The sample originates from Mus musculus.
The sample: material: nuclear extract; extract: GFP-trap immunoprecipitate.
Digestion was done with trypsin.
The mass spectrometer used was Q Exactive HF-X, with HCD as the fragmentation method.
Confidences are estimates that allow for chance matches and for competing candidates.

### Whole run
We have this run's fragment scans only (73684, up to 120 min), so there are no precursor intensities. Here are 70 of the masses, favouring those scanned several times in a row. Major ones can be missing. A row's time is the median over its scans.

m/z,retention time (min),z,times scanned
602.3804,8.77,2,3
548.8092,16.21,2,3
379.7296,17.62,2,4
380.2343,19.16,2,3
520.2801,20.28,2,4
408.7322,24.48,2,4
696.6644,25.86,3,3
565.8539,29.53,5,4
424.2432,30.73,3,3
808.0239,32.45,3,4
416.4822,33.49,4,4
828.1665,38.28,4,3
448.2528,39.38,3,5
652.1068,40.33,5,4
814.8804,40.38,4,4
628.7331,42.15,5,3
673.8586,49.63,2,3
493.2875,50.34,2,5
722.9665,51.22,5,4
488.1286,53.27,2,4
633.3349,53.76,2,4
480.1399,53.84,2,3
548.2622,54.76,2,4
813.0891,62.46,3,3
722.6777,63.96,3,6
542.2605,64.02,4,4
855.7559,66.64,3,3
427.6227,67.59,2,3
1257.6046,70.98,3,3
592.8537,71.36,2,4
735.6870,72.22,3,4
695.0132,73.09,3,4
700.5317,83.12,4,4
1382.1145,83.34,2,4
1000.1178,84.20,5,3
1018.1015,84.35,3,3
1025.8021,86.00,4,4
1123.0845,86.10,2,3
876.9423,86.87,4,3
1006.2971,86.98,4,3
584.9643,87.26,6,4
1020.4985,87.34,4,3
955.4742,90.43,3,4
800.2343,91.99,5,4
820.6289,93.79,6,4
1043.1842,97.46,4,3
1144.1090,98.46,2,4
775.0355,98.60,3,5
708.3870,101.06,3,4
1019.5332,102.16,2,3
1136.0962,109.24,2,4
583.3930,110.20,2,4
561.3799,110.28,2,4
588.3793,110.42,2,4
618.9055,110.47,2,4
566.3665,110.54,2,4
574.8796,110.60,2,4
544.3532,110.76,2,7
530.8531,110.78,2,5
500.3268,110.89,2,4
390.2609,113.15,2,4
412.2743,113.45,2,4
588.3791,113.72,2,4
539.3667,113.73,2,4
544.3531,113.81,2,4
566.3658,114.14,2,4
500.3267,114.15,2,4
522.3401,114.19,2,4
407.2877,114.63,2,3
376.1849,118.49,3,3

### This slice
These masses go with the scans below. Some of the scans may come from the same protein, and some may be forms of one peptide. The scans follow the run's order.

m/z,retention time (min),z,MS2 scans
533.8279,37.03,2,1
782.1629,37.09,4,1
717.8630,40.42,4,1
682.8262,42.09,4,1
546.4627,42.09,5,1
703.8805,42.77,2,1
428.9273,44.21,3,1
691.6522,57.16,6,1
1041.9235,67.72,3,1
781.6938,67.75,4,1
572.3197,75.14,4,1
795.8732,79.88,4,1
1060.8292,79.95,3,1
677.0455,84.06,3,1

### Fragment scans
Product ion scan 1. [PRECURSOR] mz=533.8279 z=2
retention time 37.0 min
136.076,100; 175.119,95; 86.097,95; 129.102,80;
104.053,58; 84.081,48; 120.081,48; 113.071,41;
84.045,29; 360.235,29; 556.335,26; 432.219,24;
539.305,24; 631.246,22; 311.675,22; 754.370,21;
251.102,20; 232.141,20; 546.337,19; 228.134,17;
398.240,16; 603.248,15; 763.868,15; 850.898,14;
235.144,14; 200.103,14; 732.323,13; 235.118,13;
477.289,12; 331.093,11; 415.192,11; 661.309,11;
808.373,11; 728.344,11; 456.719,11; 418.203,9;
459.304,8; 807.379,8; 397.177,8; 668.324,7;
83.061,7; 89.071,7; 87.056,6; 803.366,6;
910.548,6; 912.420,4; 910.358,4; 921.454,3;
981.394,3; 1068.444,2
Interpreted peaks: none
Proposed peptide: none found

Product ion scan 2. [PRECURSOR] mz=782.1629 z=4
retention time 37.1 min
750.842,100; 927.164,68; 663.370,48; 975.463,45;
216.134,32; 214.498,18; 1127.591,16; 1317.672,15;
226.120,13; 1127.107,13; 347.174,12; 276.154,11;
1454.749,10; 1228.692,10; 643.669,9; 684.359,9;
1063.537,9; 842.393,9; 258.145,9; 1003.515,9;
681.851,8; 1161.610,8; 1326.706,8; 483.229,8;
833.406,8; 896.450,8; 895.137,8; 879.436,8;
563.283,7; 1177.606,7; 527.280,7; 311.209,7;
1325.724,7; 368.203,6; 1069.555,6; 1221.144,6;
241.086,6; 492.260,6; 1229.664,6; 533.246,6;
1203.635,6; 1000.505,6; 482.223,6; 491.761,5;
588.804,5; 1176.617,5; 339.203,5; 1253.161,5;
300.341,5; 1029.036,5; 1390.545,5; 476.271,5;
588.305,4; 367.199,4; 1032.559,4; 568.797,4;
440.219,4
Interpreted peaks:
276.154 y(2)
476.271 y(4)
1003.515 y(9)
1228.692 y(11)
1325.724 y(12)
663.370 y(12)(2+)
896.450 y(16)(2+)
643.669 y(17)(3+)
1029.036 y(18)(2+)
1127.107 y(20)(2+)
1177.606 y(21)(2+)
1221.144 y(22)(2+)
927.164 y(26)(3+)
347.174 b(3)
1069.555 b(11)
258.145 y(2)-H2O
483.229 b(5)-H2O
226.120 internal PGA
339.203 internal PGAI
527.280 internal PGAIST
Proposed peptide: MSKPGAISTPVKHVDDHPPKAVEEVTVEK [fairly confident, 90%]

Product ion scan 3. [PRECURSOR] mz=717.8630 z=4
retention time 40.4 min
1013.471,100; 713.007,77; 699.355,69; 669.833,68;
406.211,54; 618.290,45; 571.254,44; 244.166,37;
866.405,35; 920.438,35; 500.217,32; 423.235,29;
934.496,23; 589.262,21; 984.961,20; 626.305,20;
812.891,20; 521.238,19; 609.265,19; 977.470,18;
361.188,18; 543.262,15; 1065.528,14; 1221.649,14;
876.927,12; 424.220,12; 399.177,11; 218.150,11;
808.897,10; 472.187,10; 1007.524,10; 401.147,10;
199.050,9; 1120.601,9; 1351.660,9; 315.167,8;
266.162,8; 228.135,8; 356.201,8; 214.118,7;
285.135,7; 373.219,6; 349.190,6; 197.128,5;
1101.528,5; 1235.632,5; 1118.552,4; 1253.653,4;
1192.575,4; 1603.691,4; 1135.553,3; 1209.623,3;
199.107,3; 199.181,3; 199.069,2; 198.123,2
Interpreted peaks:
244.166 y(2)
609.265 y(5)
1351.660 y(12)
1065.528 y(19)(2+)
1235.632 y(22)(2+)
399.177 b(3)
626.305 b(5)
1135.553 b(10)-H2O
Proposed peptide: FNHNLLPSETVHKPELSSKTPTS(+79.97)PK [tentative, 45%]

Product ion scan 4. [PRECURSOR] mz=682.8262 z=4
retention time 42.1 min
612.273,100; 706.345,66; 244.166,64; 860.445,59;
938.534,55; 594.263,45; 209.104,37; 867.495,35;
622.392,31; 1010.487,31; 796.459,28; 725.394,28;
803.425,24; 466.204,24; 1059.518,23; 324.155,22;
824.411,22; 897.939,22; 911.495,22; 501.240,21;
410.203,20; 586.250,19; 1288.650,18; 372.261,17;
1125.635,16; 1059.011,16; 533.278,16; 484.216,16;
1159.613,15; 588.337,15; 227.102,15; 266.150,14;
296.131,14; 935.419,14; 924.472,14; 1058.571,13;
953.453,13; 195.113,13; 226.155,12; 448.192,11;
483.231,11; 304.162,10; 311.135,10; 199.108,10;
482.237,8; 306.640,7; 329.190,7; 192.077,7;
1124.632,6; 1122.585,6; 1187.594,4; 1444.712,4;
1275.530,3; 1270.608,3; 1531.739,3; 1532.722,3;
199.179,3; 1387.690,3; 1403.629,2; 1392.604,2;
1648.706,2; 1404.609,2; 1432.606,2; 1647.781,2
Interpreted peaks:
244.166 y(2)
372.261 y(3)
588.337 y(5)
725.394 y(6)
911.495 y(8)
1058.571 y(9)
1159.613 y(10)
1288.650 y(11)
1010.487 y(18)(2+)
1059.011 y(19)(2+)
706.345 y(19)(3+)
209.104 b(2)
296.131 b(3)
484.216 b(5)
612.273 b(6)
306.640 b(6)(2+)
935.419 b(9)
226.155 y(2)-H2O
953.453 y(17)-NH3(2+)
466.204 b(5)-H2O
594.263 b(6)-H2O
195.113 internal PP
199.108 internal PE-CO
227.102 internal PE
324.155 internal PPE
482.237 internal HTDK
586.250 internal PPEFD
1059.518 y(19)(2+) isotope
Proposed peptide: AHSSTQPPEFDSGVETFSVHTDKPK [confident, 99%]
Probable co-eluting peptide: GSPSVAASSPPAIPK, 2+, precursor 683.37. Ions: y(6) 622.392, y(8) 796.459, y(9) 867.495, y(10) 938.534, b(13) 1122.585, y(12) 1124.632

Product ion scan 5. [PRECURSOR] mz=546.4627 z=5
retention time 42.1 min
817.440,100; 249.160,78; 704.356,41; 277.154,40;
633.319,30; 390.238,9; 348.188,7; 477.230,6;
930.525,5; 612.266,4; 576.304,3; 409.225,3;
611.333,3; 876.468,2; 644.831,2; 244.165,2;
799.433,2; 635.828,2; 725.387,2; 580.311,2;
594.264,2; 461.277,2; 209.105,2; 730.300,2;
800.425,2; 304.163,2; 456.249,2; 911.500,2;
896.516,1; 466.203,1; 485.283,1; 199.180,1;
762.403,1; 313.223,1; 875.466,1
The same neutral mass as scan 4, in a different charge state and at about the same time. The peaks in common include that scan's b(2), b(6), y(2), y(6) and y(8).
Interpreted peaks:
244.165 y(2)
725.387 y(6)
911.500 y(8)
456.249 y(8)(2+)
580.311 y(10)(2+)
644.831 y(11)(2+)
209.105 b(2)
612.266 b(6)
635.828 y(11)-H2O(2+)
466.203 b(5)-H2O
594.264 b(6)-H2O
Proposed peptide: AHSSTQPPEFDSGVETFSVHTDKPK [fairly confident, 90%]

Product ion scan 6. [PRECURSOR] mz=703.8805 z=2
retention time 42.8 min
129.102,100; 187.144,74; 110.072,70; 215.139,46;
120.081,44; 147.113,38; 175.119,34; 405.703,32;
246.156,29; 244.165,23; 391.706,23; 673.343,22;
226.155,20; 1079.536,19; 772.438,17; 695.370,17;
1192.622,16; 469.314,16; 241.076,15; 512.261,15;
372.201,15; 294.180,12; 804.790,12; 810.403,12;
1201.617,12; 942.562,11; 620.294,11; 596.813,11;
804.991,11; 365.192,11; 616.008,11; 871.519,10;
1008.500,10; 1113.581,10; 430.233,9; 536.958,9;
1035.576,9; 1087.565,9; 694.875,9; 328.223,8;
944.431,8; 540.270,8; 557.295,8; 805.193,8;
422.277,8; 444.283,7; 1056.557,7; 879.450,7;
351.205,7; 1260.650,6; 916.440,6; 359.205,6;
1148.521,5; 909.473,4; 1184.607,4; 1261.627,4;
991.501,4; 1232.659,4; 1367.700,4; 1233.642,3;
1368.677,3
Interpreted peaks:
147.113 y(1)
294.180 y(2)
422.277 y(3)
879.450 y(7)
1008.500 y(8)
1079.536 y(9)
540.270 y(9)(2+)
1192.622 y(10)
596.813 y(10)(2+)
215.139 b(2)
328.223 b(3)
1113.581 b(10)
557.295 b(10)(2+)
1260.650 b(11)
129.102 y(1)-H2O
187.144 a(2)
1232.659 a(11)
694.875 parent-H2O(2+)
695.370 parent-NH3(2+)
120.081 F immonium
Proposed peptide: TILAENDEVKFK [confident, 99%]
Probable co-eluting peptide: RPGQSFHVNSEVNSVLSPR, 3+, precursor 704.03. Ions: y(1) 175.119, y(3) 359.205, b(6) 673.343, b(7) 810.403, b(8) 909.473, y(11) 1201.617

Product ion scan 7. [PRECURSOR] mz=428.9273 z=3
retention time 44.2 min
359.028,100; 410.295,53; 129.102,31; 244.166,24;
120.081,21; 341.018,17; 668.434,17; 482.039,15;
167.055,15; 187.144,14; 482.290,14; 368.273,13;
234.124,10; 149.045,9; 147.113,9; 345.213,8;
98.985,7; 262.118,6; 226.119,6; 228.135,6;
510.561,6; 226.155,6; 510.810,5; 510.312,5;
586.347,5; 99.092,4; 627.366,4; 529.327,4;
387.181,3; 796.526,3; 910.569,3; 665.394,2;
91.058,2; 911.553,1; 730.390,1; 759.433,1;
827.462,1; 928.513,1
Interpreted peaks:
147.113 y(1)
244.166 y(2)
345.213 y(3)
668.434 y(6)
796.526 y(7)
910.569 y(8)
529.327 y(9)(2+)
586.347 y(10)(2+)
228.135 b(2)
129.102 y(1)-H2O
226.155 y(2)-H2O
120.081 F immonium
Proposed peptide: INFNKPLITPK [confident, 99%]

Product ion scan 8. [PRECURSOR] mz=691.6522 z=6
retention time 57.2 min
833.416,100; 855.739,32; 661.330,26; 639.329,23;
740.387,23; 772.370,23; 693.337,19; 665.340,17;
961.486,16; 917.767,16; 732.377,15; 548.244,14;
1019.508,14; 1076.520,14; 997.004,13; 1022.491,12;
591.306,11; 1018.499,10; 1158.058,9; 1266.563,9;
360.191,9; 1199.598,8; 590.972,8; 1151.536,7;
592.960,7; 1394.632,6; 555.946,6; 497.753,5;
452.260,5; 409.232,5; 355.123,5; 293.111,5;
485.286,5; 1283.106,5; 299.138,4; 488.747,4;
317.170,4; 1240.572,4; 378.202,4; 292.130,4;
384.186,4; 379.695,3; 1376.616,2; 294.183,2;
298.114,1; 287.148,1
Interpreted peaks:
409.232 y(3)
639.329 y(10)(2+)
833.416 y(13)(2+)
555.946 y(13)(3+)
961.486 y(15)(2+)
1076.520 y(17)(2+)
1158.058 y(18)(2+)
772.370 y(18)(3+)
1283.106 y(20)(2+)
855.739 y(20)(3+)
917.767 y(21)(3+)
548.244 b(4)
661.330 b(5)
379.695 b(6)(2+)
1022.491 b(8)
1151.536 b(9)
1266.563 b(10)
1394.632 b(11)
1376.616 b(11)-H2O
292.130 internal YQ
293.111 internal YE
Proposed peptide: FEDRIPTYEDQWSYYDDKQPYQPRPFENQHPR [fairly confident, 90%]

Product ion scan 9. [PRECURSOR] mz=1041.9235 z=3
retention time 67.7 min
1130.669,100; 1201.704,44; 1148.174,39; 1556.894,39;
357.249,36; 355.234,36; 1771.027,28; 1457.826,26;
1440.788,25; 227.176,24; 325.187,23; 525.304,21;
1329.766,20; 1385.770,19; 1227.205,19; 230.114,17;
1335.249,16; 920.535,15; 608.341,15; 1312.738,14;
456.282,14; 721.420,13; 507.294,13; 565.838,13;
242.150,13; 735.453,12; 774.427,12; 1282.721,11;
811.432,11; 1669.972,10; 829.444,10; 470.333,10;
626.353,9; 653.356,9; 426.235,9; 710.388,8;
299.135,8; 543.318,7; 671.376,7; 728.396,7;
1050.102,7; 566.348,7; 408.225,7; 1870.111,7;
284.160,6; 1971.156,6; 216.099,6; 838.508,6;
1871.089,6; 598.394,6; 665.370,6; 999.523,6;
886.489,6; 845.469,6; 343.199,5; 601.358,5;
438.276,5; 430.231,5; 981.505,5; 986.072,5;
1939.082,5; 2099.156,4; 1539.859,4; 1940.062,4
Interpreted peaks:
357.249 y(3)
470.333 y(4)
598.394 y(5)
735.453 y(6)
920.535 y(8)
1130.669 y(10)
565.838 y(10)(2+)
1201.704 y(11)
601.358 y(11)(2+)
1329.766 y(12)
1457.826 y(13)
1556.894 y(14)
1669.972 y(15)
1771.027 y(16)
1870.111 y(17)
1971.156 y(18)
986.072 y(18)(2+)
1050.102 y(19)(2+)
1148.174 y(21)(2+)
1227.205 y(23)(2+)
227.176 b(2)
355.234 b(3)
456.282 b(4)
543.318 b(5)
671.376 b(6)
728.396 b(7)
829.444 b(8)
1312.738 y(12)-NH3
1440.788 y(13)-NH3
1539.859 y(14)-NH3
1282.721 y(24)-NH3(2+)
438.276 b(4)-H2O
525.304 b(5)-H2O
653.356 b(6)-H2O
710.388 b(7)-H2O
811.432 b(8)-H2O
216.099 internal SQ
230.114 internal QT
242.150 internal IQ
325.187 internal PVQ
343.199 internal IQT
426.235 internal TPVQ
430.231 internal IQTS
626.353 internal PVQTVT
Proposed peptide: IIQTSQGTPVQTVTIVQQAPLGQHQLPIK [confident, 99%]

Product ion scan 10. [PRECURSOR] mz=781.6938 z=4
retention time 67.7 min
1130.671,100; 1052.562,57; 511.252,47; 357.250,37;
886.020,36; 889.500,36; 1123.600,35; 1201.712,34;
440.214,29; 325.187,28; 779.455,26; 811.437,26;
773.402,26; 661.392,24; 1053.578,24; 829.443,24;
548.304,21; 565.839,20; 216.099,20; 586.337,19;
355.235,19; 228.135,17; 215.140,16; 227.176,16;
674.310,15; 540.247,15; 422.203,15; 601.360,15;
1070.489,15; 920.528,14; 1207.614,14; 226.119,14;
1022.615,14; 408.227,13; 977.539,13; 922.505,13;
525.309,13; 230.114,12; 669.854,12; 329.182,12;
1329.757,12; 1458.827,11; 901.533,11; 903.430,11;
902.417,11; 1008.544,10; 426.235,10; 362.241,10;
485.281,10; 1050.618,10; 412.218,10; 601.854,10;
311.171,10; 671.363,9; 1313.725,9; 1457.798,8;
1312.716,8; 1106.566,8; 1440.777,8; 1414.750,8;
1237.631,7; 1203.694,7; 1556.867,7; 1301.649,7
Same neutral mass as scan 9, in a different charge state and at about the same time. The peaks in common include scan 9's y(8), y(10), y(10)(2+), y(11), y(11)(2+), y(12), y(13) and y(14).
Interpreted peaks:
357.250 y(3)
920.528 y(8)
1130.671 y(10)
565.839 y(10)(2+)
1201.712 y(11)
601.360 y(11)(2+)
1329.757 y(12)
1457.798 y(13)
1556.867 y(14)
886.020 y(16)(2+)
227.176 b(2)
355.235 b(3)
671.363 b(6)
829.443 b(8)
1312.716 y(12)-NH3
1440.777 y(13)-NH3
525.309 b(5)-H2O
811.437 b(8)-H2O
1008.544 b(10)-NH3
1237.631 b(12)-NH3
311.171 internal VQT-H2O
325.187 internal PVQ
329.182 internal VQT
426.235 internal TPVQ
1313.725 y(12)-NH3 isotope
Proposed peptide: IIQTSQGTPVQTVTIVQQAPLGQHQLPIK [fairly confident, 90%]

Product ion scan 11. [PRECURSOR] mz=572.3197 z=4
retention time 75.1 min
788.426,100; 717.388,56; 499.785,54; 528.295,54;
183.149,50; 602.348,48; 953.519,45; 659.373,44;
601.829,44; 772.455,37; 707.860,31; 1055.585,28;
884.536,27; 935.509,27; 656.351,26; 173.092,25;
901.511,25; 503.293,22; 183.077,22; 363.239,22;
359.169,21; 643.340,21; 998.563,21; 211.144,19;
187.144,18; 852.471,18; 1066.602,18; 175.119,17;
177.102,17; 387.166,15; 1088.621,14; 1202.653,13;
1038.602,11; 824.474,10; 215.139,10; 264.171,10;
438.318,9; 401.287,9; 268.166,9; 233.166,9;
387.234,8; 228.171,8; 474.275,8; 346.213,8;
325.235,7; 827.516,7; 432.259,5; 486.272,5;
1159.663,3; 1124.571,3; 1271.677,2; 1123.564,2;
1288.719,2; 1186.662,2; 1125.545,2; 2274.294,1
Interpreted peaks:
432.259 y(3)
503.293 y(4)
717.388 y(6)
788.426 y(7)
901.511 y(8)
998.563 y(9)
499.785 y(9)(2+)
1055.585 y(10)
528.295 y(10)(2+)
1202.653 y(11)
601.829 y(11)(2+)
486.272 b(9)(2+)
183.077 b(2)-H2O
387.166 b(4)-H2O
656.351 b(6)-H2O
852.471 b(8)-H2O
953.519 b(9)-H2O
1066.602 b(10)-H2O
1271.677 b(12)-NH3
173.092 a(2)
183.149 internal PI-CO
187.144 internal TI-CO
211.144 internal PI
215.139 internal TI
268.166 internal GPI
Proposed peptide: EAGFLRPVTIFGPIADVAREK [fairly confident, 90%]

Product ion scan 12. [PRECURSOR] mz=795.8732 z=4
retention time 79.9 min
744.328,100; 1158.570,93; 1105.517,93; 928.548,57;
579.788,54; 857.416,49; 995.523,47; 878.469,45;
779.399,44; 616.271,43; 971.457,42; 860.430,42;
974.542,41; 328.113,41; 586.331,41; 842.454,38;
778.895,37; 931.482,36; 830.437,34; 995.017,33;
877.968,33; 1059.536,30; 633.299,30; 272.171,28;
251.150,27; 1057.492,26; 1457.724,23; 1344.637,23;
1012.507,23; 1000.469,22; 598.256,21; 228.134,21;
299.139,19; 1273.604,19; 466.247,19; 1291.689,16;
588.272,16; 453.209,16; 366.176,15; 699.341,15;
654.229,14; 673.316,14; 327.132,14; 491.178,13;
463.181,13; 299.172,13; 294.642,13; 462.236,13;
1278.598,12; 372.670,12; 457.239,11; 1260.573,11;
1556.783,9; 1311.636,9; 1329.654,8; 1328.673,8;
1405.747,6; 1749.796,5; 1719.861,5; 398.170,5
Interpreted peaks:
462.236 y(3)
1158.570 y(8)
579.788 y(8)(2+)
1273.604 y(9)
1344.637 y(10)
1457.724 y(11)
1556.783 y(12)
778.895 y(12)(2+)
1719.861 y(13)
860.430 y(13)(2+)
1105.517 y(17)(2+)
251.150 b(2)
366.176 b(3)
453.209 b(4)
616.271 b(5)
744.328 b(6)
372.670 b(6)(2+)
857.416 b(7)
971.457 b(8)
598.256 b(5)-H2O
228.134 internal LN
299.139 internal YY-CO
327.132 internal YY
328.113 internal PDD
491.178 internal PDDY
779.399 y(12)(2+) isotope
Proposed peptide: LHDSYQLNPDDYYVLADPWRQEWEK [confident, 99%]

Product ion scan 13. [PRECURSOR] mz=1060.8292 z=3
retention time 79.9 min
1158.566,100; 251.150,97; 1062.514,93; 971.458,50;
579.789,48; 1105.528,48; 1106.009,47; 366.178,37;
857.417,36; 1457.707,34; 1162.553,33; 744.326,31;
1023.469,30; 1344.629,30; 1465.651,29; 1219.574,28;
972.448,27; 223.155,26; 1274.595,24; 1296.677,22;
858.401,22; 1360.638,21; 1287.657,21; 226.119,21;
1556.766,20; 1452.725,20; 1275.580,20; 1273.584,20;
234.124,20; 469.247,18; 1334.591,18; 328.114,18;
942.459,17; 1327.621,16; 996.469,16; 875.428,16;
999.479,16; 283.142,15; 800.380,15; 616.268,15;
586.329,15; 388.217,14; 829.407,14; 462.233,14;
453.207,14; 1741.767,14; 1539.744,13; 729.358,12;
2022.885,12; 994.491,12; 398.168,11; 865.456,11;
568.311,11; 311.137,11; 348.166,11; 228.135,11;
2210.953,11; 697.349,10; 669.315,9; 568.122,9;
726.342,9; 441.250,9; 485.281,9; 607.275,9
The same neutral mass as scan 12, in a different charge state and at about the same time. The peaks in common include that scan's y(3), y(8), y(8)(2+), y(9), y(10), y(11), y(12) and y(17)(2+).
Interpreted peaks:
462.233 y(3)
875.428 y(6)
1158.566 y(8)
579.789 y(8)(2+)
1273.584 y(9)
1344.629 y(10)
1457.707 y(11)
729.358 y(11)(2+)
1556.766 y(12)
999.479 y(15)(2+)
1105.528 y(17)(2+)
1162.553 y(18)(2+)
1465.651 y(23)(2+)
251.150 b(2)
366.178 b(3)
453.207 b(4)
616.268 b(5)
744.326 b(6)
857.417 b(7)
971.458 b(8)
2022.885 b(17)
858.401 y(6)-NH3
1327.621 y(10)-NH3
1539.744 y(12)-NH3
1274.595 y(20)-NH3(2+)
348.166 b(3)-H2O
223.155 a(2)
228.135 internal LN
328.114 internal PDD
Proposed peptide: LHDSYQLNPDDYYVLADPWRQEWEK [confident, 99%]

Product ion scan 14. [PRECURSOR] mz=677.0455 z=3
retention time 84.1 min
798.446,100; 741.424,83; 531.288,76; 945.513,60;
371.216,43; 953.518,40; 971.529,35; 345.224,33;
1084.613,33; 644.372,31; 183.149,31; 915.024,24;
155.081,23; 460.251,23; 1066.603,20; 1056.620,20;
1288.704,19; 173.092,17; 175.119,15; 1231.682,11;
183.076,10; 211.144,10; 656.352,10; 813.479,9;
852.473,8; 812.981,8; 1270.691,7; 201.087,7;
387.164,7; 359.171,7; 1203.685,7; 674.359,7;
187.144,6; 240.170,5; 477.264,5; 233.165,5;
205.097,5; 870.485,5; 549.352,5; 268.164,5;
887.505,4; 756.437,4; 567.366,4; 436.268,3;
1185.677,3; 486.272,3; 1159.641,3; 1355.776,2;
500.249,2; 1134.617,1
Compared with scan 11, this peptide measures about 257.14 Da lighter. Recurring here: that scan's b(9)(2+). Shifted by that mass: scan 11's y(3) to 175.119 (y(1) here), y(6) to 460.251 (y(4) here), y(7) to 531.288 (y(5) here), y(8) to 644.372 (y(6) here), y(9) to 741.424 (y(7) here).
Interpreted peaks:
175.119 y(1)
345.224 y(3)
460.251 y(4)
531.288 y(5)
644.372 y(6)
741.424 y(7)
371.216 y(7)(2+)
798.446 y(8)
945.513 y(9)
1159.641 y(11)
1355.776 y(13)
756.437 y(14)(2+)
812.981 y(15)(2+)
915.024 y(17)(2+)
201.087 b(2)
674.359 b(6)
870.485 b(8)
971.529 b(9)
486.272 b(9)(2+)
1084.613 b(10)
1231.682 b(11)
1288.704 b(12)
183.076 b(2)-H2O
387.164 b(4)-H2O
500.249 b(5)-H2O
656.352 b(6)-H2O
852.473 b(8)-H2O
953.518 b(9)-H2O
477.264 b(9)-H2O(2+)
1066.603 b(10)-H2O
1270.691 b(12)-H2O
173.092 a(2)
1056.620 a(10)
1203.685 a(11)
155.081 internal GP
183.149 internal PI-CO
205.097 internal GF
211.144 internal PI
268.164 internal GPI
813.479 y(15)(2+) isotope
Proposed peptide: EAGFLRPVTIFGPIADVAR [confident, 99%]

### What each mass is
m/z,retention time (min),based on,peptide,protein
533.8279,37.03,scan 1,unknown,-
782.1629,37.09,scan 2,MSKPGAISTPVKHVDDHPPKAVEEVTVEK,Tjp1
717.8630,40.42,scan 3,FNHNLLPSETVHKPELSSKTPTS(+79.97)PK (only a guess),"Tjp1, if the peptide is right"
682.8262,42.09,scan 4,AHSSTQPPEFDSGVETFSVHTDKPK,Tjp1
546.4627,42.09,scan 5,AHSSTQPPEFDSGVETFSVHTDKPK,Tjp1
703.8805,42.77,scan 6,TILAENDEVKFK,Jade1
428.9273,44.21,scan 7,INFNKPLITPK,Jade1
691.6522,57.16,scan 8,FEDRIPTYEDQWSYYDDKQPYQPRPFENQHPR,Tjp1
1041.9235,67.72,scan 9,IIQTSQGTPVQTVTIVQQAPLGQHQLPIK,Foxk2
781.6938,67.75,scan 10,IIQTSQGTPVQTVTIVQQAPLGQHQLPIK,Foxk2
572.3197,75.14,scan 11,EAGFLRPVTIFGPIADVAREK,Tjp1
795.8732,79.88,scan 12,LHDSYQLNPDDYYVLADPWRQEWEK,Jade1
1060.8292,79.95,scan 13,LHDSYQLNPDDYYVLADPWRQEWEK,Jade1
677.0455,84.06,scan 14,EAGFLRPVTIFGPIADVAR,Tjp1

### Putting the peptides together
- Scans 2, 4, 5, 8, 11 and 14: 5 peptides of Tight junction protein 1 (Tjp1, P39447). These scans cover residues 346-374, 640-660, 1080-1111 and 1574-1598 of its 1745 residues. Scan 3 may belong here too.
- Scans 6, 7, 12 and 13: 3 peptides of Protein Jade-1 (Jade1, Q6ZPI0). These scans cover residues 59-83, 352-363 and 461-471 of its 834 residues.